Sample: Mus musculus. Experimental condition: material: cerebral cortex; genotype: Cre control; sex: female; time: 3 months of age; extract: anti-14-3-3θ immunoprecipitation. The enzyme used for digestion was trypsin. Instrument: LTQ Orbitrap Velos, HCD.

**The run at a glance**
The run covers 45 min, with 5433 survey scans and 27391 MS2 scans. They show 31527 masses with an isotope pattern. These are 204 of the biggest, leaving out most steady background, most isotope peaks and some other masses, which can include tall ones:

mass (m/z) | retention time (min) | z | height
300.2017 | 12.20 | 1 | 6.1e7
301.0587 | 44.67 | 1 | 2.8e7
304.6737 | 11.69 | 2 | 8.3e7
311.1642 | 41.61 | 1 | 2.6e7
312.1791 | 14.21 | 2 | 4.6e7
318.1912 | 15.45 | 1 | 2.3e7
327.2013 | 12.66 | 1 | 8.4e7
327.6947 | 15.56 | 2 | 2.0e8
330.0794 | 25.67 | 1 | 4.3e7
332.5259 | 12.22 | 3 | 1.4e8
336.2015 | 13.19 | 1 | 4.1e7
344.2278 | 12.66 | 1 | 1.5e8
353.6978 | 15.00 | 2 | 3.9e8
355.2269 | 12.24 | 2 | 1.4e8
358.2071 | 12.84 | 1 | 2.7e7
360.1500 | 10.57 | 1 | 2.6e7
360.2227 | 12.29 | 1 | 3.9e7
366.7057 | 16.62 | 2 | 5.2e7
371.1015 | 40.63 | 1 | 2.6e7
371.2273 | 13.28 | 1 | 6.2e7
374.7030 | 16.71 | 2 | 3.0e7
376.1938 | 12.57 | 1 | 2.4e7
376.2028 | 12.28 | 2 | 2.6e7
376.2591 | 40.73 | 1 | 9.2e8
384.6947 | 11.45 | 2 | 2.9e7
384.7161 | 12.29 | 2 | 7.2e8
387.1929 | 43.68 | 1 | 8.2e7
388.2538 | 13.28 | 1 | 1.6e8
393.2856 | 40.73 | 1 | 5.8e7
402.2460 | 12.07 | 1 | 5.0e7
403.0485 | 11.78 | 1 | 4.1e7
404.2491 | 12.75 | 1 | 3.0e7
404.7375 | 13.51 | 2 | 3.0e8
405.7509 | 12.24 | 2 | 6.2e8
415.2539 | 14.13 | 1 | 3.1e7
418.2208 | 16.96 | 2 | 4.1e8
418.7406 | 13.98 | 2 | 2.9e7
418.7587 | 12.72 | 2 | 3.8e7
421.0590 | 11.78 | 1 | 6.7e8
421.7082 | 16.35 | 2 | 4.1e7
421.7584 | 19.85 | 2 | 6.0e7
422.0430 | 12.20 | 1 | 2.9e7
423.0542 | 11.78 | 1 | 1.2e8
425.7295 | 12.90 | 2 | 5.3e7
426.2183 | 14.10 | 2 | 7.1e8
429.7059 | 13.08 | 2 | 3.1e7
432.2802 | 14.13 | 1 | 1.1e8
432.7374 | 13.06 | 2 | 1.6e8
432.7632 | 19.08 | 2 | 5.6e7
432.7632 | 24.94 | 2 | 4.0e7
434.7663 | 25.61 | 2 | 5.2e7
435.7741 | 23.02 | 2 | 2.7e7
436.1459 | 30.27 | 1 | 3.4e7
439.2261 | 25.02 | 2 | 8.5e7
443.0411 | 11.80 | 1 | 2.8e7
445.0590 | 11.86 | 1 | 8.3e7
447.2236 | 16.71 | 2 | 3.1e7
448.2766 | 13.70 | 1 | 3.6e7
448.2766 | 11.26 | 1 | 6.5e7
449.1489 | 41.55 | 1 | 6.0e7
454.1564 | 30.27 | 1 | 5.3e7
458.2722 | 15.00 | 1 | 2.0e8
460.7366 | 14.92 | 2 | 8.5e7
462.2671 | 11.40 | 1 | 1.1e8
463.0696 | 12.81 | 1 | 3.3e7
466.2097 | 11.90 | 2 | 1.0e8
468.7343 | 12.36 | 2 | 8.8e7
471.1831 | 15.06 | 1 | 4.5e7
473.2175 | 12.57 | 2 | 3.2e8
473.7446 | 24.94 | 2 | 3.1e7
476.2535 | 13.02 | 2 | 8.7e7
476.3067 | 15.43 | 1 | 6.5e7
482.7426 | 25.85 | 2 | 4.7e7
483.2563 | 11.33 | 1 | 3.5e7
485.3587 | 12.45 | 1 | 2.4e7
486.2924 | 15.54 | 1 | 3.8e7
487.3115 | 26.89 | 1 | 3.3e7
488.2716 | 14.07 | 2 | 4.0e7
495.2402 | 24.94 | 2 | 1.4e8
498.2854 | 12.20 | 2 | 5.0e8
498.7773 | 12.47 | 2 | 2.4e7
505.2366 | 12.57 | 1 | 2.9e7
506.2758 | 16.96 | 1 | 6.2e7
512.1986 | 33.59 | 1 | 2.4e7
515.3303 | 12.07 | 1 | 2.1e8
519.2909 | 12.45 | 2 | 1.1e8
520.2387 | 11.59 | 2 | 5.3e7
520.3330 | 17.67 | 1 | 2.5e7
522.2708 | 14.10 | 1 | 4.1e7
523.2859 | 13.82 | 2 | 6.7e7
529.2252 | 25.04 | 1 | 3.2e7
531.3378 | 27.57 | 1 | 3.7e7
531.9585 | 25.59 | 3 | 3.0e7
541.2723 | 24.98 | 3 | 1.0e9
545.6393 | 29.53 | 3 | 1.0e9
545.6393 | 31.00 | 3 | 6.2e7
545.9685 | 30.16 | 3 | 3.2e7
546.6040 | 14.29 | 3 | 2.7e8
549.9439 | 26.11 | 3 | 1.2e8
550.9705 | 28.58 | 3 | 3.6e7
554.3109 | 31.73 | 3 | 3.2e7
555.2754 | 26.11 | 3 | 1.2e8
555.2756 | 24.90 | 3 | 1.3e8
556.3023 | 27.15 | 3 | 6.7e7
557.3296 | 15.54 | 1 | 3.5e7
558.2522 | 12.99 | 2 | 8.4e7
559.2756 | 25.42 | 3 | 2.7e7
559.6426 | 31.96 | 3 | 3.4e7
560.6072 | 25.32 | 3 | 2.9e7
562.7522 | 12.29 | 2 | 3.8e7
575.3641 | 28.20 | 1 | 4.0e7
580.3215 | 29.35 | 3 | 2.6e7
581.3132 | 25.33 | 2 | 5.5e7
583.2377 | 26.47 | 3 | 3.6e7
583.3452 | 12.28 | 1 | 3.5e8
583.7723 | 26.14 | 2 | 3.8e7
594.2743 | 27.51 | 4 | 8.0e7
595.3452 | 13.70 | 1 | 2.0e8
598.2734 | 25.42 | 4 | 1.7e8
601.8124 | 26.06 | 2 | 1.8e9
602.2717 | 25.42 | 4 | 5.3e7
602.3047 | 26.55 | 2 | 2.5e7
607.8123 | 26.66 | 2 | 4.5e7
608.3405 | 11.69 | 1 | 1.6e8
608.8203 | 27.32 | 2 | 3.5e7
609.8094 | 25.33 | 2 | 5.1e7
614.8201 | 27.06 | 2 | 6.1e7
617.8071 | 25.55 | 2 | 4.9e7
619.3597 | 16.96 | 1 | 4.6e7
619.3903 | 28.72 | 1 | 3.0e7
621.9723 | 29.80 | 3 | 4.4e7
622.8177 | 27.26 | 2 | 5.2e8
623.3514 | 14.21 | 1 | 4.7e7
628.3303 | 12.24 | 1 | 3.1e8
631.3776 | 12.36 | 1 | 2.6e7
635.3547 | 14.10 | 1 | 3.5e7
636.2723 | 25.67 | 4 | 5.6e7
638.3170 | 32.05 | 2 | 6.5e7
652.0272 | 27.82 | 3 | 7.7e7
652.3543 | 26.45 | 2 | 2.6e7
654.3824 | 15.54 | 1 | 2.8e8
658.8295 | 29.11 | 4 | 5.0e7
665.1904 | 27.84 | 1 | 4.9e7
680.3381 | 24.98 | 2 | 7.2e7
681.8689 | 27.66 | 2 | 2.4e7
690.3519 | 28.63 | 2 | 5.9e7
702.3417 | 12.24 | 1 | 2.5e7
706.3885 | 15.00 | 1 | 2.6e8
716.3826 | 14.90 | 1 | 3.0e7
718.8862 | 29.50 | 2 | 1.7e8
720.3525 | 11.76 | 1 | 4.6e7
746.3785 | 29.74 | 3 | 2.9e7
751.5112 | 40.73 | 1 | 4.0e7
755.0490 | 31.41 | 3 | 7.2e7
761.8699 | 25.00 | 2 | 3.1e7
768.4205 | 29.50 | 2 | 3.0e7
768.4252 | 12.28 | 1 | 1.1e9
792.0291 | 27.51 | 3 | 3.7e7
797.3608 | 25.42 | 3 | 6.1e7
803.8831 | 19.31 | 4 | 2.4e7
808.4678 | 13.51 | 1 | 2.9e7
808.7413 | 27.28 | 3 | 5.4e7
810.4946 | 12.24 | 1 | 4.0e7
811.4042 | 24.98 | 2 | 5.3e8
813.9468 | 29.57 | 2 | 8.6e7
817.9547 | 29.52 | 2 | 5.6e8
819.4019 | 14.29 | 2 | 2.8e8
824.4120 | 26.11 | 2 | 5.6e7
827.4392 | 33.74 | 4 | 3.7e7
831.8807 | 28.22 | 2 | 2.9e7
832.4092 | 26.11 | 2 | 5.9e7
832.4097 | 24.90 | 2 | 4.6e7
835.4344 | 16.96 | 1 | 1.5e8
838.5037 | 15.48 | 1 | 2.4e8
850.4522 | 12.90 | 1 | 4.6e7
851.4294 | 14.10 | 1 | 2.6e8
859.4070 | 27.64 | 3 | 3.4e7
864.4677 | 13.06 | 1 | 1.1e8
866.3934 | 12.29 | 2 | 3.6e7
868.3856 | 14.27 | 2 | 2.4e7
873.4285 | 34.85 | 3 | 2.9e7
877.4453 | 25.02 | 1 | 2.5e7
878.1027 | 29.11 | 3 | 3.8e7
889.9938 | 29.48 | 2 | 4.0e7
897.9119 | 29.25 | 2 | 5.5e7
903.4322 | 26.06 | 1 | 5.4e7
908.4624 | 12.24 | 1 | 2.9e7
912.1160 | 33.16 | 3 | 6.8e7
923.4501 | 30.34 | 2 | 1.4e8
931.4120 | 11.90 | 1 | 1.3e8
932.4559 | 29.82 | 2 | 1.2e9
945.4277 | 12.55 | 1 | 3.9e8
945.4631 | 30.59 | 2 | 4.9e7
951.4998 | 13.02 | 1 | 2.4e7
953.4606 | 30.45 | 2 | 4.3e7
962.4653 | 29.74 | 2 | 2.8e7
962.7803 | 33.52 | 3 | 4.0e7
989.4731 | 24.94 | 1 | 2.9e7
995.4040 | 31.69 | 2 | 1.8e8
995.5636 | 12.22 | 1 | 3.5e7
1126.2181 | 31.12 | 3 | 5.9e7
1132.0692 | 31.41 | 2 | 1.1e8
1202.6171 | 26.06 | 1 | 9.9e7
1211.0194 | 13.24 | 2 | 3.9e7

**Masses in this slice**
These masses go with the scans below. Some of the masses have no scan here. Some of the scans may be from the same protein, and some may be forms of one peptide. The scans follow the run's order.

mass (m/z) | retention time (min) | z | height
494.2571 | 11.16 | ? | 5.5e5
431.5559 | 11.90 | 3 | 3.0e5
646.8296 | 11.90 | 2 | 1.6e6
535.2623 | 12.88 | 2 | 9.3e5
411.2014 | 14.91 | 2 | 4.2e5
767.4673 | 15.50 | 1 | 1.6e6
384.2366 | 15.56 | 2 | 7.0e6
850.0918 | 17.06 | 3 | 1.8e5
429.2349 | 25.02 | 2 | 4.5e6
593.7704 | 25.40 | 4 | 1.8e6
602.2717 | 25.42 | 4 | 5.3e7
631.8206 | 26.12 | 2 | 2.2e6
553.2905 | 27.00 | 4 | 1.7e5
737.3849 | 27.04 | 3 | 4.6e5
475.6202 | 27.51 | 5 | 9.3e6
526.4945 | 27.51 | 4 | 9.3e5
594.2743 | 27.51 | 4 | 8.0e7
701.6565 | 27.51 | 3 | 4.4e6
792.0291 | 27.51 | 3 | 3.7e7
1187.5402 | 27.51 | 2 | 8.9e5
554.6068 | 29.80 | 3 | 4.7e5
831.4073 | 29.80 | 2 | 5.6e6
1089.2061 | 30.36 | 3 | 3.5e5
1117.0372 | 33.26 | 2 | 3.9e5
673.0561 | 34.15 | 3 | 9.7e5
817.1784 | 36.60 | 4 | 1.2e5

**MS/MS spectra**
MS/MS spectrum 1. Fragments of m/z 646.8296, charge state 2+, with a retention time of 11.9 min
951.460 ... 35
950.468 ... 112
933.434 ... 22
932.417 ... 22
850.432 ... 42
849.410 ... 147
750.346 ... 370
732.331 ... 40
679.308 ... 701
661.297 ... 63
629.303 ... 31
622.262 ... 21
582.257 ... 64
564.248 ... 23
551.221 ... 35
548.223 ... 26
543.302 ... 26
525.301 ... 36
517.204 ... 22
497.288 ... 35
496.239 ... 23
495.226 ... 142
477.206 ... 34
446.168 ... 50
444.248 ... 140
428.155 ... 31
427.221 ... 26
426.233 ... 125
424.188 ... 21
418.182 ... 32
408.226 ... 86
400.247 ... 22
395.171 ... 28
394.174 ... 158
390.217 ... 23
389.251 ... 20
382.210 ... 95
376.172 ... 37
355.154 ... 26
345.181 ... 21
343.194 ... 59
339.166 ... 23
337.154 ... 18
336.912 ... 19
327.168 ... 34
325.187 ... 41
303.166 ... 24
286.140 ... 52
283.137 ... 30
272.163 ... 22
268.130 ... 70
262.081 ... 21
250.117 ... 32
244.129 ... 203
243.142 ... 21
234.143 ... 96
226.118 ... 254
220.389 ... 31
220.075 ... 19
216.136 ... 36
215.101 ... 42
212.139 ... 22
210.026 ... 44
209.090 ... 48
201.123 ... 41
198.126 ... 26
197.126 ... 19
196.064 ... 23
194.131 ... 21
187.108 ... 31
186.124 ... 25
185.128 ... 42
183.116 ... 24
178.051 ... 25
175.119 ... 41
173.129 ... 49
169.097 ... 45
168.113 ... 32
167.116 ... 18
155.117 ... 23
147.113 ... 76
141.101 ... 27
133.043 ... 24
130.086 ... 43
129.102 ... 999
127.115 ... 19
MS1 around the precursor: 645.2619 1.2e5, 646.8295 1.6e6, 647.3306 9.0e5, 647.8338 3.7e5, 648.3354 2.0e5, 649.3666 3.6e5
Labelled peaks: y1 = 147.113, y2 = 234.143, y3 = 394.174, y4 = 495.226, y5 = 582.257, y6 = 679.308, y7 = 750.346, y8 = 849.410, y9 = 950.468, b2 = 215.101, b3 = 343.194, b4 = 444.248, y1-H2O = 129.102, y1-NH3 = 130.086, y2-H2O = 216.136, y3-H2O = 376.172, y4-H2O = 477.206, y5-H2O = 564.248, y6-H2O = 661.297, y7-H2O = 732.331, y9-NH3 = 933.434, b3-H2O = 325.187, b4-H2O = 426.233, b4-NH3 = 427.221, b5-H2O = 525.301, a2 = 187.108, int(AP-CO) = 141.101, int(AP) = 169.097, int(TV-CO) = 173.129, int(TV) = 201.123, int(DK) = 244.129, int(PST-H2O) = 268.130, int(PST) = 286.140, int(PSTC[+57.0215]) = 446.168, C(cam) immonium = 133.043
Peptide candidates:
- VDKTVAPSTC[+57.0215]SK	confident

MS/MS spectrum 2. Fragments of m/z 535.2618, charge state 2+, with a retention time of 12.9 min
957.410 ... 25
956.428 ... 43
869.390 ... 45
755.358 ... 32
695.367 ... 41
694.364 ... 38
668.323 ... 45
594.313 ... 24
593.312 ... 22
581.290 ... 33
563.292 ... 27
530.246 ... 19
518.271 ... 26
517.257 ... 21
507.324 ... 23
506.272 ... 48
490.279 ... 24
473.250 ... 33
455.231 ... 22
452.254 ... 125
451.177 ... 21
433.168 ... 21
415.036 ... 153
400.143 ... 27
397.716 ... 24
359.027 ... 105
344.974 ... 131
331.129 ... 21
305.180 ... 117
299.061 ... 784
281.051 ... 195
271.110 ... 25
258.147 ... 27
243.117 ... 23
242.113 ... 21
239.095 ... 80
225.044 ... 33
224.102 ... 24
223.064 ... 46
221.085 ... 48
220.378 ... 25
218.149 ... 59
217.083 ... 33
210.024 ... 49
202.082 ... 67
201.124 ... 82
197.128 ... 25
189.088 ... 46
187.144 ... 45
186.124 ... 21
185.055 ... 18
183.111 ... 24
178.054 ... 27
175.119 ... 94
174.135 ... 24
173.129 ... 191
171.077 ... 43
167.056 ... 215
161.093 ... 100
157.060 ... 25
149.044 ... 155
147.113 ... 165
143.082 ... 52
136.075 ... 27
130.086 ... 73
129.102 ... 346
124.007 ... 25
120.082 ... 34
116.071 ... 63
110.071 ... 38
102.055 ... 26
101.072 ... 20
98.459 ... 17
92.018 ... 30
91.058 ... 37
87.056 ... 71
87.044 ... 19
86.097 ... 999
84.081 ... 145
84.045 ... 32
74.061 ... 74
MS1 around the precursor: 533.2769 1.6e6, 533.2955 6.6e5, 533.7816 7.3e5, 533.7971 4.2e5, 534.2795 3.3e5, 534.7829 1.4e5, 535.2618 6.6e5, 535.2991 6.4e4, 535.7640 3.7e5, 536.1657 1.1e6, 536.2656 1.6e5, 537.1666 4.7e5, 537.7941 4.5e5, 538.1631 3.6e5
Labelled peaks: y1 = 147.113, y2 = 218.149, y3 = 305.180, y4 = 452.254, y5 = 581.290, y6 = 668.323, y7 = 755.358, y8 = 869.390, y9 = 956.428, b2 = 201.124, y1-H2O = 129.102, y1-NH3 = 130.086, b2-H2O = 183.111, a2 = 173.129, E-H2O immonium = 84.045, K-NH3 immonium = 84.081, L/I immonium = 86.097, N immonium = 87.056, E immonium = 102.055, F immonium = 120.082
Peptide candidates:
- ISNSSEFSAK	confident

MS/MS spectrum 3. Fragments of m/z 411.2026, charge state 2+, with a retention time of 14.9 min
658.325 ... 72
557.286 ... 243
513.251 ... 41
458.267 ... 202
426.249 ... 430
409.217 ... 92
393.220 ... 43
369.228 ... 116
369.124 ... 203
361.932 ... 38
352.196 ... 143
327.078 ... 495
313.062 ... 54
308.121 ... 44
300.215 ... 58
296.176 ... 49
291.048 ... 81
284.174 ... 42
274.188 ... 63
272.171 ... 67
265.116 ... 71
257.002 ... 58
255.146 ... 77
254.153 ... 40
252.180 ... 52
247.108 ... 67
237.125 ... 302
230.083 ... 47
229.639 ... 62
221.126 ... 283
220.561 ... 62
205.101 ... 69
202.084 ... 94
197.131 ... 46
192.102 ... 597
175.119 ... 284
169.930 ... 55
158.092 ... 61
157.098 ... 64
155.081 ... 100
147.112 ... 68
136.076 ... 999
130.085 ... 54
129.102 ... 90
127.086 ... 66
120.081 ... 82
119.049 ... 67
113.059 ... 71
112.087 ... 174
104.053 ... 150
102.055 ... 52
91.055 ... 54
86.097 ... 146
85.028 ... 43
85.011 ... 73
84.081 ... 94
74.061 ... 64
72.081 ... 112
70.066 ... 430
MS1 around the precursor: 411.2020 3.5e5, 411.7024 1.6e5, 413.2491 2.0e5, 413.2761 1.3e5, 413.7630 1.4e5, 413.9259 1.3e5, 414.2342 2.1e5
Labelled peaks: y1 = 175.119, y2 = 272.171, y3 = 369.228, y4 = 426.249, y5 = 557.286, y6 = 658.325, b2 = 265.116, y1-NH3 = 158.092, y2-NH3 = 255.146, y3-NH3 = 352.196, y4-NH3 = 409.217, b2-H2O = 247.108, a2 = 237.125, int(GP-CO) = 127.086, int(GP) = 155.081, P immonium = 70.066, T immonium = 74.061, M immonium = 104.053, R-NH3 immonium = 112.087, Y immonium = 136.076
Peptide candidates:
- YTMGPPR	confident

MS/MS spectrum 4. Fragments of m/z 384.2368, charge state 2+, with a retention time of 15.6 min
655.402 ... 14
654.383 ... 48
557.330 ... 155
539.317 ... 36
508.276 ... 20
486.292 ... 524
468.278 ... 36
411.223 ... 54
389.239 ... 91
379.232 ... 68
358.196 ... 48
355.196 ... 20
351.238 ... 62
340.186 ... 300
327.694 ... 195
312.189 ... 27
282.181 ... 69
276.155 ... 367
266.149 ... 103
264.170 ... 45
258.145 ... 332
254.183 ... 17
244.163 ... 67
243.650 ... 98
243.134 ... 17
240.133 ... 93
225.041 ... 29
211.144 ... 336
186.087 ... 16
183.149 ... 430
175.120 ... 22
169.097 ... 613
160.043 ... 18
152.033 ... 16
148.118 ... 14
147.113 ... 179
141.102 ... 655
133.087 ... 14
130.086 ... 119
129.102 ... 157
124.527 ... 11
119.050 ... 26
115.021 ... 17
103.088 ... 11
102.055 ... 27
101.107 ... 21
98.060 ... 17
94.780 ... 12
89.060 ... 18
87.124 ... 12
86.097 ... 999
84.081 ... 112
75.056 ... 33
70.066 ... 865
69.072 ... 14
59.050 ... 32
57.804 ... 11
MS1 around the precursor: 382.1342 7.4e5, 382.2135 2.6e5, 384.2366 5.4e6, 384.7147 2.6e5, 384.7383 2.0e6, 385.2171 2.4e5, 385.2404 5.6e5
Labelled peaks: y1 = 147.113, y2 = 276.155, y3 = 389.239, y4 = 486.292, y4++ = 243.650, y5 = 557.330, y6 = 654.383, y6++ = 327.694, b2 = 211.144, b3 = 282.181, b4 = 379.232, y1-H2O = 129.102, y1-NH3 = 130.086, y2-H2O = 258.145, y4-H2O = 468.278, y5-H2O = 539.317, b3-H2O = 264.170, a2 = 183.149, a3 = 254.183, a4 = 351.238, int(PA-CO) = 141.102, int(PA) = 169.097, int(IE) = 243.134, int(PAP) = 266.149, int(PIE) = 340.186, int(APIE) = 411.223, int(PAPIE) = 508.276, P immonium = 70.066, K-NH3 immonium = 84.081, L/I immonium = 86.097, K immonium = 101.107, E immonium = 102.055
Peptide candidates:
- LPAPIEK	confident

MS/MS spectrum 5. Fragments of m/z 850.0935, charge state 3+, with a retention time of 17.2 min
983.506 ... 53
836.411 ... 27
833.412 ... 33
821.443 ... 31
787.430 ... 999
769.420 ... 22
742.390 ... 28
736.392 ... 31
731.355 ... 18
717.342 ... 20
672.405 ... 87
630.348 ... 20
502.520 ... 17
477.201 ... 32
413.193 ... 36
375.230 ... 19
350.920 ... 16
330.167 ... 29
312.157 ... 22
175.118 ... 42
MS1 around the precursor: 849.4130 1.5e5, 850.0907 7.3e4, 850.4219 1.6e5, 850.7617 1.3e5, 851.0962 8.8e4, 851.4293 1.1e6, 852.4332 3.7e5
Labelled peaks: none made
Peptide candidates: unknown

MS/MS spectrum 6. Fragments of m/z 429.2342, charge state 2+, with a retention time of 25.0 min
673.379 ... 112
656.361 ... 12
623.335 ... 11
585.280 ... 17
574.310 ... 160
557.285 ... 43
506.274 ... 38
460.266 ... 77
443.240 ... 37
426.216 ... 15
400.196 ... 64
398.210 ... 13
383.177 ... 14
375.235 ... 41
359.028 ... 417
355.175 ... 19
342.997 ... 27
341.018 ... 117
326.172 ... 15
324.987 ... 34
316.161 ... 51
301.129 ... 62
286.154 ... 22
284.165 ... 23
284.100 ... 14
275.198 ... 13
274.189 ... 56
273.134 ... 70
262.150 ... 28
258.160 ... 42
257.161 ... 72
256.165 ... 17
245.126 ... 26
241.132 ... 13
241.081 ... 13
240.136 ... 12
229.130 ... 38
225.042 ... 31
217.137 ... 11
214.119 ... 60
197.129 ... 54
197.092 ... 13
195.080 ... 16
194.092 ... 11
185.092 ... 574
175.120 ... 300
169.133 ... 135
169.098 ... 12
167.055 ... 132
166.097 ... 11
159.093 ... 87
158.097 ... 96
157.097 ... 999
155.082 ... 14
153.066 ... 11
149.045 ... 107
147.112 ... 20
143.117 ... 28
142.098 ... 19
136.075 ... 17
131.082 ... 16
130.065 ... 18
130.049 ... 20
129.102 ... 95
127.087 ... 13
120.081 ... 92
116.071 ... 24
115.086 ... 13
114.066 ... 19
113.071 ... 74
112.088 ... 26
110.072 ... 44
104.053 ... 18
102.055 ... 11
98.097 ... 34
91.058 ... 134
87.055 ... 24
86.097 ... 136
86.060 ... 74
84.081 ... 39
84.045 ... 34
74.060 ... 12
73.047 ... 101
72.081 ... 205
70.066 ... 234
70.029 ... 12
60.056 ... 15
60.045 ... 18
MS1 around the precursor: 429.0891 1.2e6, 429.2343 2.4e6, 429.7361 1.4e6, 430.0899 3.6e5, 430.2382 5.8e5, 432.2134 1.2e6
Labelled peaks: y1 = 175.120, y3 = 460.266, y4 = 574.310, y5 = 673.379, b2 = 185.092, b3 = 284.165, b4 = 398.210, y1-NH3 = 158.097, y2-H2O = 286.154, y3-NH3 = 443.240, y4-NH3 = 557.285, y5-NH3 = 656.361, a1 = 86.060, a2 = 157.097, a3 = 256.165, int(VN) = 214.119, int(NRE) = 400.196, S immonium = 60.045, V immonium = 72.081, E-H2O immonium = 84.045, N immonium = 87.055, E immonium = 102.055, R-NH3 immonium = 112.088
Peptide candidates:
- [+26.0157]-SAVNRER	likely

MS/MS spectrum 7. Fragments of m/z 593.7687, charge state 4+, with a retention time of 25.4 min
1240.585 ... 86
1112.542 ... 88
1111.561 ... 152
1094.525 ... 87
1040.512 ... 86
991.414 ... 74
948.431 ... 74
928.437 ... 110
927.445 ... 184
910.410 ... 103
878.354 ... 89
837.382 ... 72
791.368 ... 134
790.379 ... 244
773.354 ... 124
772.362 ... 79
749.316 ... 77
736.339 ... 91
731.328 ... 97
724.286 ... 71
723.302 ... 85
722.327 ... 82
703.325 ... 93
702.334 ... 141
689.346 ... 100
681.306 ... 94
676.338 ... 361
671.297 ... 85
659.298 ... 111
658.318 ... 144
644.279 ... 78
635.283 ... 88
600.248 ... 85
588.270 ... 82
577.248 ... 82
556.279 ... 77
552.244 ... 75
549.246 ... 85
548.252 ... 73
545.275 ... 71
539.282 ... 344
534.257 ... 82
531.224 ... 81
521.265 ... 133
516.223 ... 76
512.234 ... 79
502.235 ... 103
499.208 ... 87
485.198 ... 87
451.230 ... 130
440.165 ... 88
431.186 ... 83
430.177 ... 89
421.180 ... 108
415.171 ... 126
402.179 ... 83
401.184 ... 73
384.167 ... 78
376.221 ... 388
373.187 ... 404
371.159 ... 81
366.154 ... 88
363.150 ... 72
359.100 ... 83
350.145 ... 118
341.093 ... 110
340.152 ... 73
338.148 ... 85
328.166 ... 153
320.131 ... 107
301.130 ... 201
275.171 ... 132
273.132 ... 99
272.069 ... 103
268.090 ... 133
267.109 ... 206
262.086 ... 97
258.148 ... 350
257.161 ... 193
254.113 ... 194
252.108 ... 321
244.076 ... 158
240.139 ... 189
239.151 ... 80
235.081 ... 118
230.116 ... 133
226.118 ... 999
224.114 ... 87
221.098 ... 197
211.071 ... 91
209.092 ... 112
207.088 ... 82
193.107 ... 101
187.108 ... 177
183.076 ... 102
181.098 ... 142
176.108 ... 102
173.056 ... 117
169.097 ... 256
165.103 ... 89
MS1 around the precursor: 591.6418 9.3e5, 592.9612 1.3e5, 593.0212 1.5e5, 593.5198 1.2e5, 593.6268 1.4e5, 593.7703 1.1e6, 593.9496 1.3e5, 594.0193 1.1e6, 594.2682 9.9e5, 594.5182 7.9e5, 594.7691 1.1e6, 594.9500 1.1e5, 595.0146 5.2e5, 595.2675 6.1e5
Labelled peaks: y2 = 275.171, y3 = 376.221, y4 = 539.282, y5 = 676.338, y5+++ = 226.118, y6 = 790.379, y7 = 927.445, y8 = 1040.512, y9 = 1111.561, y9++ = 556.279, y10 = 1240.585, y11++ = 689.346, y19+++ = 772.362, b3 = 254.113, b4 = 401.184, b5 = 502.235, b13++ = 723.302, y2-H2O = 257.161, y2-NH3 = 258.148, y4-H2O = 521.265, y5-H2O = 658.318, y6-NH3 = 773.354, y7-NH3 = 910.410, y9-NH3 = 1094.525, a4 = 373.187, int(HEA) = 338.148, int(VM[+15.9949]H) = 384.167, int(HYT) = 402.179, int(NHY) = 415.171, int(HEAL) = 451.230
Peptide candidates:
- GD[-18.0106]VFTC[+57.0215]SVM[+15.9949]HEALHNHYTQK	likely
- GDVFT[-18.0106]C[+57.0215]SVM[+15.9949]HEALHNHYTQK	unlikely
- GDVFTC[+57.0215]S[-18.0106]VM[+15.9949]HEALHNHYTQK	unlikely
Same sequence; the site is what is uncertain.

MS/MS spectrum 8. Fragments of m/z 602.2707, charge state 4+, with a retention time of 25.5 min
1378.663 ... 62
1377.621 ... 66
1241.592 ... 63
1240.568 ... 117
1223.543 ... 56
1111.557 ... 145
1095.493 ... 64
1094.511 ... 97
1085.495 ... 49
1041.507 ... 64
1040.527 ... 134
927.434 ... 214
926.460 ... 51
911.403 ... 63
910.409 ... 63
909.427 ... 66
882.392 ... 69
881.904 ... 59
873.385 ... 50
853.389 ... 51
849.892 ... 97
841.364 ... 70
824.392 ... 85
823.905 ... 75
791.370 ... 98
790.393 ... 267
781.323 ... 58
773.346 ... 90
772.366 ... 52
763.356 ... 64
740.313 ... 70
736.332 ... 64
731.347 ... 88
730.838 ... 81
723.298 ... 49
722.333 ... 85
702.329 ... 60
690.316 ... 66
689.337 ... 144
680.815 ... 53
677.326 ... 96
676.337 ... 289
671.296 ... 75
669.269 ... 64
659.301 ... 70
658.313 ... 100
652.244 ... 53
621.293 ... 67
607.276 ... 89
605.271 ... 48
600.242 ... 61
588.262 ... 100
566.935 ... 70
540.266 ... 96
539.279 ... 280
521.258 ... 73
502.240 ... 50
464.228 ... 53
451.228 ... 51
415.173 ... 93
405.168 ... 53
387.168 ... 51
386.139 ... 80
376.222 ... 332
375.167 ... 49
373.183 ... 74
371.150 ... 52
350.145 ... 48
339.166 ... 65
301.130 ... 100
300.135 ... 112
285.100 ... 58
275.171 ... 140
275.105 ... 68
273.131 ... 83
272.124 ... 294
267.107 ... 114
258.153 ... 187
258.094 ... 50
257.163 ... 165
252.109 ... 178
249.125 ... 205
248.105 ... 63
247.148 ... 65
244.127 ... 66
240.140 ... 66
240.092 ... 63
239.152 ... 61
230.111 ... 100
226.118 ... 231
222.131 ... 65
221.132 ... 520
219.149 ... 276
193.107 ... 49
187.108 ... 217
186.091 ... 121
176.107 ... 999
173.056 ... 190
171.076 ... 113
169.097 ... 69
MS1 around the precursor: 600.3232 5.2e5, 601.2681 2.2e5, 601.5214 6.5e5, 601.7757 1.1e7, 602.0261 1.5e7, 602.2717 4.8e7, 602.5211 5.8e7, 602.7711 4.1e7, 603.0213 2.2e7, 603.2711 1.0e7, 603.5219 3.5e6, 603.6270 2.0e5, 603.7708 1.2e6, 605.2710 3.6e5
Labelled peaks: none made
Peptide candidates: not identified

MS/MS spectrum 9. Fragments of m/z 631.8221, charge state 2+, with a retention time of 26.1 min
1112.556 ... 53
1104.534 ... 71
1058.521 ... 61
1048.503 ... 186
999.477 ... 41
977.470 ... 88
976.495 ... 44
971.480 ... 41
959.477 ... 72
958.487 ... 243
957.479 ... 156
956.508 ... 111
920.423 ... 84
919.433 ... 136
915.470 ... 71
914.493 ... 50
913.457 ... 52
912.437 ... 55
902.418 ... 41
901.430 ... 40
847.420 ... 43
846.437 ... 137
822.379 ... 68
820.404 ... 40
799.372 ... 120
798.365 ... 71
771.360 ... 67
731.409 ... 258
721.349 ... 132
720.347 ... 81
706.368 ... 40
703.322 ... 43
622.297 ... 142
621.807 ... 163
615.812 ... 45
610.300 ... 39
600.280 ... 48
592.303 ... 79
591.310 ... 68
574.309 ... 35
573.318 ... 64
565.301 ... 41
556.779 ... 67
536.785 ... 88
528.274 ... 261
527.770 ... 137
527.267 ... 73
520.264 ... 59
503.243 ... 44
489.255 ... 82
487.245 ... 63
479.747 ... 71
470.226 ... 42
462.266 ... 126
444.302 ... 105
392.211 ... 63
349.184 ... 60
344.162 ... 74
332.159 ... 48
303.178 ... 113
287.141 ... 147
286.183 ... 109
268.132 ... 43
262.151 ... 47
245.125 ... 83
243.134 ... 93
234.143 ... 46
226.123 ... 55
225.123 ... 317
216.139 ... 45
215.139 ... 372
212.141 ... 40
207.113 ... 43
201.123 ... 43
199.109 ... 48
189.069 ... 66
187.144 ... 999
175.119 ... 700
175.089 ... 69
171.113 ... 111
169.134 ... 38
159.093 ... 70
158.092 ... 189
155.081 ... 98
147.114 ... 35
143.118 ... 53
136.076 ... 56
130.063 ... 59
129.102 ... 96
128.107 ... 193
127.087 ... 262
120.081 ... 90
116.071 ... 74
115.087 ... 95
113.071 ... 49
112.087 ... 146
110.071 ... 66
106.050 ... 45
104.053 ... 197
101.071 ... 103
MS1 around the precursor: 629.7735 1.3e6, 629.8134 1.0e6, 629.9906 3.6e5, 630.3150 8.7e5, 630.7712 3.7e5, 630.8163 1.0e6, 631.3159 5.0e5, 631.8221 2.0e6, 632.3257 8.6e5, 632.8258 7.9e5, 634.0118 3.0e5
Labelled peaks: y1 = 147.114, y2 = 234.143, y4 = 392.211, y5 = 520.264, y7 = 706.368, y8 = 820.404, y10 = 976.495, b2 = 287.141, b3 = 344.162, y1-H2O = 129.102, y5-NH3 = 503.243, y10-H2O = 958.487, y10-NH3 = 959.477, y10-H2O++ = 479.747, y11-NH3++ = 536.785, Q immonium = 101.071, M immonium = 104.053
Peptide candidates:
- [+26.0157]-M[+15.9949]IGVNSVQSASK	unlikely

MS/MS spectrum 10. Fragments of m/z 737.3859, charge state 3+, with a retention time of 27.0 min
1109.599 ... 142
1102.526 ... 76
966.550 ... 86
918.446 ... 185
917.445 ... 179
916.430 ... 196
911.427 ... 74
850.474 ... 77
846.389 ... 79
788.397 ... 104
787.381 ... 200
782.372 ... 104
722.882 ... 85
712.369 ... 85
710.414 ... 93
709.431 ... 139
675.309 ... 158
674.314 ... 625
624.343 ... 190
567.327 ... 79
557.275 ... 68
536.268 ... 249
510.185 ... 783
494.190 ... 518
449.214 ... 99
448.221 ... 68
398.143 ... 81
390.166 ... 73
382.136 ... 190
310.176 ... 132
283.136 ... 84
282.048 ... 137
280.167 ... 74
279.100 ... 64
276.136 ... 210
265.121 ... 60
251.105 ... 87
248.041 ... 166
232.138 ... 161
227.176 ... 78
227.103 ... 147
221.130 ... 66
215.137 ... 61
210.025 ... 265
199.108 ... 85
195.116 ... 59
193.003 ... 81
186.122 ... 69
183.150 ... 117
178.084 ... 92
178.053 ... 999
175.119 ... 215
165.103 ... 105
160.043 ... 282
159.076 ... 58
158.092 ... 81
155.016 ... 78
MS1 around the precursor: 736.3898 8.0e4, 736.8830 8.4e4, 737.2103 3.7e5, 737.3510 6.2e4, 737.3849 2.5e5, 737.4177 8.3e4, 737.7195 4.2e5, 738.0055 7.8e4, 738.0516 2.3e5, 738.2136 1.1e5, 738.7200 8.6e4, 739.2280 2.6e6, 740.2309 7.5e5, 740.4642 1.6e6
Labelled peaks: y1 = 175.119, y2 = 232.138, y4 = 448.221, y6 = 674.314, y7 = 787.381, y8 = 916.430, b5 = 567.327, b6 = 624.343, b11 = 1109.599, b14++ = 712.369, y1-NH3 = 158.092
Peptide candidates:
- RLPAEGLLGSN[+0.9840]GKELPESEGR	probable

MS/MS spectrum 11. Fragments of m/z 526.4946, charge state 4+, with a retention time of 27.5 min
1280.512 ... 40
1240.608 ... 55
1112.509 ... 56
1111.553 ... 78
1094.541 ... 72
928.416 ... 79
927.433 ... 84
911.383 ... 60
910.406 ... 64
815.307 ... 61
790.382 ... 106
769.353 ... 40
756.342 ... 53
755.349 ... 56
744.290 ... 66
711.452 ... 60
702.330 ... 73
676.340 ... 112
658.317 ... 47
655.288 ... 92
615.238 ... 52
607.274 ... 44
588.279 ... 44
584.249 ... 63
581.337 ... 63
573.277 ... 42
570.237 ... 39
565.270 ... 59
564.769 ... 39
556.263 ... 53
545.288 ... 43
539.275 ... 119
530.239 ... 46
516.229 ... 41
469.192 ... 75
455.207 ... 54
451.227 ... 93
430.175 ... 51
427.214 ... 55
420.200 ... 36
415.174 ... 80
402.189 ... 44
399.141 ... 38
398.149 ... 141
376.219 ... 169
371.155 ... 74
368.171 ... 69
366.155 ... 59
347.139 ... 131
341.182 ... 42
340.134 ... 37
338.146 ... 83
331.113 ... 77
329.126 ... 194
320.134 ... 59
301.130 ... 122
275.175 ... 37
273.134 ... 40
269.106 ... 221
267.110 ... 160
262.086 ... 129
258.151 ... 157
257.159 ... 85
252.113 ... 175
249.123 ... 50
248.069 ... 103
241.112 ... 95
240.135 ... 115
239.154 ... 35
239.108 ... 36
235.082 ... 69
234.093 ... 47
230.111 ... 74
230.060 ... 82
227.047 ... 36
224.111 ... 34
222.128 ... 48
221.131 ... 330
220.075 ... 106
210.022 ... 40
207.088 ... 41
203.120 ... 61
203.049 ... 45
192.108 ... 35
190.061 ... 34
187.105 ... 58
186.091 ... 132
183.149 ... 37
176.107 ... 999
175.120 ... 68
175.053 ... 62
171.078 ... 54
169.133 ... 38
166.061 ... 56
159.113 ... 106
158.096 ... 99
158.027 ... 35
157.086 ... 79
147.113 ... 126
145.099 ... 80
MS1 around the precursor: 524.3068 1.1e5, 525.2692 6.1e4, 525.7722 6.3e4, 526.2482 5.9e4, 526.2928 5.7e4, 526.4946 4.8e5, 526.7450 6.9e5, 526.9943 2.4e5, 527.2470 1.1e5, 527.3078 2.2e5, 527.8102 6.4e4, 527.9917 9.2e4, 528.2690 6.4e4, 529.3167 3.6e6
Labelled peaks: y1 = 147.113, y2 = 275.175, y3 = 376.219, y4 = 539.275, y5 = 676.340, y6 = 790.382, y7 = 927.433, y9 = 1111.553, y10 = 1240.608, b2 = 249.123, y2-H2O = 257.159, y7-NH3 = 910.406, y9-NH3 = 1094.541, a2 = 221.131
Peptide candidates:
- FTC[+57.0215]SVMHEALHNHYTQK	confident

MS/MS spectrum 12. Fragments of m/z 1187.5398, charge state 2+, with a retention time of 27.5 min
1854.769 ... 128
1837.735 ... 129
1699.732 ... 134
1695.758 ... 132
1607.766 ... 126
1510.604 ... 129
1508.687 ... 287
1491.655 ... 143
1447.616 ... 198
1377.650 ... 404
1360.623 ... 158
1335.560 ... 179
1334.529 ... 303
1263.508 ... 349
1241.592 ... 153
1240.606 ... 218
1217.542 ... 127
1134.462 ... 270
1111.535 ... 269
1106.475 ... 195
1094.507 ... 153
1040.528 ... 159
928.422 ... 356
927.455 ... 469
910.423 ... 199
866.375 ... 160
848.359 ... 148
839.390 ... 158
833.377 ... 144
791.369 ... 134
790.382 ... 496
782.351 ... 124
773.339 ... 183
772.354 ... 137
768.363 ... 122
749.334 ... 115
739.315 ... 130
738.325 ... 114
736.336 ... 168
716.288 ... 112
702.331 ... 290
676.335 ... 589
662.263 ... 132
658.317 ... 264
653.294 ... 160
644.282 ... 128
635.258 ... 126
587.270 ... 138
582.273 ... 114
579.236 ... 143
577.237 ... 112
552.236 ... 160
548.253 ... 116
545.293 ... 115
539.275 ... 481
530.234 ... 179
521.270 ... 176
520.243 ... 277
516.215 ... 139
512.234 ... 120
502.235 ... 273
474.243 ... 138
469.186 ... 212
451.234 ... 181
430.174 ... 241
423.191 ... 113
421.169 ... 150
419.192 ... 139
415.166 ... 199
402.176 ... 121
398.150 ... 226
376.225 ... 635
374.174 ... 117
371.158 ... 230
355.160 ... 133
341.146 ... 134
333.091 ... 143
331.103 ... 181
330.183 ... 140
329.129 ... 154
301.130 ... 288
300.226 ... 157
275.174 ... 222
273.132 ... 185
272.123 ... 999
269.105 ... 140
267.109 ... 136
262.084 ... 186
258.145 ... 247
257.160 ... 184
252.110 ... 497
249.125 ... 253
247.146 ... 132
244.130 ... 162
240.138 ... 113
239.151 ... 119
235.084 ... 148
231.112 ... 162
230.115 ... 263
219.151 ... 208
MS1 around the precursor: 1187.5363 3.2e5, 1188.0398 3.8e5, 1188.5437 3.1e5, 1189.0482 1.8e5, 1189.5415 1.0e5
Compared with scan 11, the neutral mass is about 271.12 Da heavier. The two peak together, so the shorter may have broken off the longer in the ion source. The peaks in common include that scan's y2, y3, y4, y5, y6 and y10. Moved by the same mass: that scan's b2 to 520.243 (b5 here).
Labelled peaks: y2 = 275.174, y3 = 376.225, y4 = 539.275, y5 = 676.335, y6 = 790.382, y7 = 927.455, y8 = 1040.528, y10 = 1240.606, y11 = 1377.650, y12 = 1508.687, y13 = 1607.766, b3 = 272.123, b4 = 419.192, b5 = 520.243, b8 = 866.375, b10 = 1134.462, b11 = 1263.508, b12 = 1334.529, b13 = 1447.616, y2-H2O = 257.160, y2-NH3 = 258.145, y4-H2O = 521.270, y7-NH3 = 910.423, y11-NH3 = 1360.623, y12-NH3 = 1491.655, y14-NH3++ = 839.390, b5-H2O = 502.235, b6-H2O = 662.263, b8-H2O = 848.359, a3 = 244.130, a10 = 1106.475, int(TQ) = 230.115, int(HN) = 252.110, int(TC[+57.0215]) = 262.084, int(HE) = 267.109, int(MH) = 269.105, int(HY-CO) = 273.132, int(HY) = 301.130, int(MHE) = 398.150, int(HYT) = 402.176, int(MHEA) = 469.186, int(NHYT) = 516.215, int(HYTQ) = 530.234
Peptide candidates:
- GDVFTC[+57.0215]SVMHEALHNHYTQK	confident

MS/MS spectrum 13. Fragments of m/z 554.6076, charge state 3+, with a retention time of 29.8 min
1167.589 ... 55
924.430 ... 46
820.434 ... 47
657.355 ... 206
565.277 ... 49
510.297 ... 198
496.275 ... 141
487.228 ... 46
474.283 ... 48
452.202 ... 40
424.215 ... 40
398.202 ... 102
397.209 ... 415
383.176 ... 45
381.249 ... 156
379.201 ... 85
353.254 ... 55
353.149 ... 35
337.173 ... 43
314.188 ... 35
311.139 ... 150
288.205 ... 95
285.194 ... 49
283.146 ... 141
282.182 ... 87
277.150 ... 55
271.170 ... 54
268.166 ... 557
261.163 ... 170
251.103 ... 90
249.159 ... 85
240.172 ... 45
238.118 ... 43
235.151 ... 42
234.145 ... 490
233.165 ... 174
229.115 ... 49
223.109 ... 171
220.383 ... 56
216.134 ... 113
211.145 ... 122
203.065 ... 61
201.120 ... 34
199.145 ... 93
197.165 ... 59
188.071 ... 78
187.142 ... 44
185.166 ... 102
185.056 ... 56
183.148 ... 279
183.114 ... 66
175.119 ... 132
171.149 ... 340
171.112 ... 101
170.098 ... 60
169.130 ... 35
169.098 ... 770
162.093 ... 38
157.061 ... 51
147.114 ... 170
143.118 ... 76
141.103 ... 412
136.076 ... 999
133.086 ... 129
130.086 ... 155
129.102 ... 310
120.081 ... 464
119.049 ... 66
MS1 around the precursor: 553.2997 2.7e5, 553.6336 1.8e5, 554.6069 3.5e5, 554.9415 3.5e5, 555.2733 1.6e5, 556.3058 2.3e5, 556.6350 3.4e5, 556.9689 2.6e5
Labelled peaks: y1 = 147.114, y2 = 234.145, y3 = 397.209, y4 = 510.297, y5 = 657.355, y6 = 820.434, b2 = 169.098, b3 = 268.166, b4 = 381.249, b5 = 496.275, y1-H2O = 129.102, y1-NH3 = 130.086, y2-H2O = 216.134, y3-H2O = 379.201, a2 = 141.103, a3 = 240.172, a4 = 353.254, int(DS-H2O) = 185.056, int(DS) = 203.065, int(SY-CO) = 223.109, int(SY) = 251.103, int(YF-CO) = 283.146, int(YF) = 311.139, F immonium = 120.081, Y immonium = 136.076
Peptide candidates:
- APVLDSDGSYFIYSK	confident

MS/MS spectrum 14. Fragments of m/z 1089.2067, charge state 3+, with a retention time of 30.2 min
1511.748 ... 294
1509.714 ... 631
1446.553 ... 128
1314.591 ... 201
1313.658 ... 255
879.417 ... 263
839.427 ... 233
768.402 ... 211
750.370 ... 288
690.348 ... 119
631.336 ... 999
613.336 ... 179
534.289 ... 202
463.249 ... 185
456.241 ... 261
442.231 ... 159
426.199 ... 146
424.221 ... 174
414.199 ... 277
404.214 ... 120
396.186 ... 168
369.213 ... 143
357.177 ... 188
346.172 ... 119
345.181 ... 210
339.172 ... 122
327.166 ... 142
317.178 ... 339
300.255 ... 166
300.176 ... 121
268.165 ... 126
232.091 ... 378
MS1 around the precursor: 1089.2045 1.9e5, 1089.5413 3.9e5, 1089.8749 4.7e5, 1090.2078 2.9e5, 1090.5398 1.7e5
Labelled peaks: y4 = 463.249, y5 = 534.289, y6 = 631.336, y7 = 768.402, y8 = 839.427, b3 = 232.091, b4 = 345.181, b30++ = 1509.714, y6-H2O = 613.336, b4-H2O = 327.166, b7-H2O = 690.348, a4 = 317.178
Peptide candidates:
- SSGLYSLSSVVSVTSSSQPVTC[+57.0215]NVAHPATNTK	probable

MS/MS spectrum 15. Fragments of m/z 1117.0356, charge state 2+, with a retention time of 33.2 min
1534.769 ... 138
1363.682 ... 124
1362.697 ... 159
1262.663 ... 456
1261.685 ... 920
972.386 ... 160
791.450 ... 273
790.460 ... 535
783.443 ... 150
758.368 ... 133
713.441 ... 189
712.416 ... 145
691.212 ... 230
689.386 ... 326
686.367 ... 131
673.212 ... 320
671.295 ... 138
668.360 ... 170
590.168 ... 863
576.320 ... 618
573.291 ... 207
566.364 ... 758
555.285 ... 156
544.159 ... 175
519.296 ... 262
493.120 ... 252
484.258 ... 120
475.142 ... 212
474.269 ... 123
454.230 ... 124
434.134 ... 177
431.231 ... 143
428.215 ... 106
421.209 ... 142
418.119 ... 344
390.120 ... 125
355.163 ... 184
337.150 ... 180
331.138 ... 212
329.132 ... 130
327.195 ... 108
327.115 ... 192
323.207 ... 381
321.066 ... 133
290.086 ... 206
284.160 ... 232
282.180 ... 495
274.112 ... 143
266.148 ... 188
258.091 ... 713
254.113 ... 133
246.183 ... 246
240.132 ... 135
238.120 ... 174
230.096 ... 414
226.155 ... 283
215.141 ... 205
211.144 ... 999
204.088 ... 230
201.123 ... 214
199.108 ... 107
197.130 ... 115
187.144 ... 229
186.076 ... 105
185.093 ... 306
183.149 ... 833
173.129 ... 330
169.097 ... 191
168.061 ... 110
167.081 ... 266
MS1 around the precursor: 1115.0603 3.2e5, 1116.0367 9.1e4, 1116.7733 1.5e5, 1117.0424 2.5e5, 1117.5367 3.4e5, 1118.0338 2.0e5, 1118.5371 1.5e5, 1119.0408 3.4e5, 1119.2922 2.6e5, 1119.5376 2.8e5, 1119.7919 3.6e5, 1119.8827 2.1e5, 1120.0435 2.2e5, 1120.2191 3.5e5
Labelled peaks: y2 = 246.183, y4 = 519.296, y5 = 576.320, y7 = 790.460, y12 = 1261.685, y15 = 1534.769, b2 = 211.144, b3 = 282.180, b9 = 972.386, a2 = 183.149, int(PC[+57.0215]C[+57.0215]) = 418.119, int(C[+57.0215]GDT) = 434.134, int(PC[+57.0215]C[+57.0215]G) = 475.142, int(C[+57.0215]C[+57.0215]GD) = 493.120, int(PSSTVT) = 573.291, int(PC[+57.0215]C[+57.0215]GD) = 590.168
Peptide candidates:
- PLAPC[+57.0215]C[+57.0215]GDTPSSTVTLGC[+57.0215]LVK	probable

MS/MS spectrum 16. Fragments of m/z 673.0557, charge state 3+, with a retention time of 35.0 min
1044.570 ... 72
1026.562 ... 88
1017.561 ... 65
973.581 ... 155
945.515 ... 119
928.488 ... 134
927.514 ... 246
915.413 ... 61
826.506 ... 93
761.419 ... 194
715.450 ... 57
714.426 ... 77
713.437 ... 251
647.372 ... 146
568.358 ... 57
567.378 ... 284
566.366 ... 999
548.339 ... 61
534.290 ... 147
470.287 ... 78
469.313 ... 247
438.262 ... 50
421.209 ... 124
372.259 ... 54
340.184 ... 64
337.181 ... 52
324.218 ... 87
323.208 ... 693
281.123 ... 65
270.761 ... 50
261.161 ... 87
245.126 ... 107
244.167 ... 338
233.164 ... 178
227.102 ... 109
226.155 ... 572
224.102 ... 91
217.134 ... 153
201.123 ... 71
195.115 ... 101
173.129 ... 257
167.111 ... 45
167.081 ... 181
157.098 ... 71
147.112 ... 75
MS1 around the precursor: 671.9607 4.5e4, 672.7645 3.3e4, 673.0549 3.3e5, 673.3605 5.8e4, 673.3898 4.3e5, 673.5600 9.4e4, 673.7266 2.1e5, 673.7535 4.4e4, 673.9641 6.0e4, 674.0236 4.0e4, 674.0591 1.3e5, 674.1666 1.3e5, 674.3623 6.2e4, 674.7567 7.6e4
Labelled peaks: y1 = 147.112, y2 = 244.167, y3 = 372.259, y4 = 469.313, y5 = 566.366, y6 = 713.437, y7 = 826.506, y8 = 973.581, b2 = 195.115, b4 = 421.209, b5 = 534.290, b6 = 647.372, b8 = 761.419, b10 = 945.515, b11 = 1044.570, y2-H2O = 226.155, b11-H2O = 1026.562, b18-NH3++ = 927.514, int(FP-CO) = 217.134, int(PE) = 227.102, int(FI-CO) = 233.164, int(FP) = 245.126, int(FI) = 261.161, int(PPK) = 323.208, int(PEL) = 340.184
Peptide candidates:
- PPPELLGGPSVFIFPPKPK	confident

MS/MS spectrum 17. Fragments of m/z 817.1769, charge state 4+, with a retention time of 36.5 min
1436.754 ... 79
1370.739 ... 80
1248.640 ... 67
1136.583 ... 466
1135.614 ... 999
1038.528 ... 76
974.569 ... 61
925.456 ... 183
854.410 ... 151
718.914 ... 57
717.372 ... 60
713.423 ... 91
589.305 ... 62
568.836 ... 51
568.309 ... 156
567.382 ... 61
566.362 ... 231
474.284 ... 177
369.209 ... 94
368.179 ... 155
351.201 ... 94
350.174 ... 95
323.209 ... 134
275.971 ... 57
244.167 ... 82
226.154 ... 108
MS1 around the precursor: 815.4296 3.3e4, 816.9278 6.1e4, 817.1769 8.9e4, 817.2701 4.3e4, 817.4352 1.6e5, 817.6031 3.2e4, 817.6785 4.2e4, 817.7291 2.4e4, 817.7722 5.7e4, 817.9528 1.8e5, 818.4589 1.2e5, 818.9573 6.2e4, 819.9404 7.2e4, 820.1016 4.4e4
Labelled peaks: none made
Peptide candidates: not identified

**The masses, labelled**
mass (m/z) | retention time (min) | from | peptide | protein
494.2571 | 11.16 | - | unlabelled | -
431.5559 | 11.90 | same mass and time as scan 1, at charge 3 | VDKTVAPSTC[+57.0215]SK | -
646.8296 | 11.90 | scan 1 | VDKTVAPSTC[+57.0215]SK | -
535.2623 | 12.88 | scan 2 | ISNSSEFSAK | Psd3
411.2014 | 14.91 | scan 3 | YTMGPPR | -
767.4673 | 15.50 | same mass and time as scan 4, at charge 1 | LPAPIEK | -
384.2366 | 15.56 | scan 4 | LPAPIEK | -
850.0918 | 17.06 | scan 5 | unlabelled | -
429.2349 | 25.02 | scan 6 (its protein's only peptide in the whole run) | [+26.0157]-SAVNRER (uncertain) | Znf618, if the peptide is right (rests on one peptide)
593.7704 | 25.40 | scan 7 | GD[-18.0106]VFTC[+57.0215]SVM[+15.9949]HEALHNHYTQK (uncertain) | -
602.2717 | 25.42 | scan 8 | unlabelled | -
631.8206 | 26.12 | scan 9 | [+26.0157]-M[+15.9949]IGVNSVQSASK (only a guess) | Psd3, if the peptide is right
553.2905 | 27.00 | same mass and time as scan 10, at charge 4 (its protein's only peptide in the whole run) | RLPAEGLLGSN[+0.9840]GKELPESEGR | Sh2d5 (rests on one peptide)
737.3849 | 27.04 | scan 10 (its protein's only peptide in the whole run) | RLPAEGLLGSN[+0.9840]GKELPESEGR | Sh2d5 (rests on one peptide)
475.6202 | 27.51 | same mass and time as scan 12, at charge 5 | GDVFTC[+57.0215]SVMHEALHNHYTQK | -
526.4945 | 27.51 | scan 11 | FTC[+57.0215]SVMHEALHNHYTQK | -
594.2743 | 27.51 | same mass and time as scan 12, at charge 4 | GDVFTC[+57.0215]SVMHEALHNHYTQK | -
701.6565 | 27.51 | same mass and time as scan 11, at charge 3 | FTC[+57.0215]SVMHEALHNHYTQK | -
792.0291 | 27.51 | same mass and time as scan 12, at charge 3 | GDVFTC[+57.0215]SVMHEALHNHYTQK | -
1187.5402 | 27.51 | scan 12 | GDVFTC[+57.0215]SVMHEALHNHYTQK | -
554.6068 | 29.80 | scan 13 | APVLDSDGSYFIYSK | Ighg2b
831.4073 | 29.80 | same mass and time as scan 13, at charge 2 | APVLDSDGSYFIYSK | Ighg2b
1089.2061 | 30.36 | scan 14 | SSGLYSLSSVVSVTSSSQPVTC[+57.0215]NVAHPATNTK | -
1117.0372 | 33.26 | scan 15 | PLAPC[+57.0215]C[+57.0215]GDTPSSTVTLGC[+57.0215]LVK | -
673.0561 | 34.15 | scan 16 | PPPELLGGPSVFIFPPKPK | -
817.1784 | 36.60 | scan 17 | unlabelled | -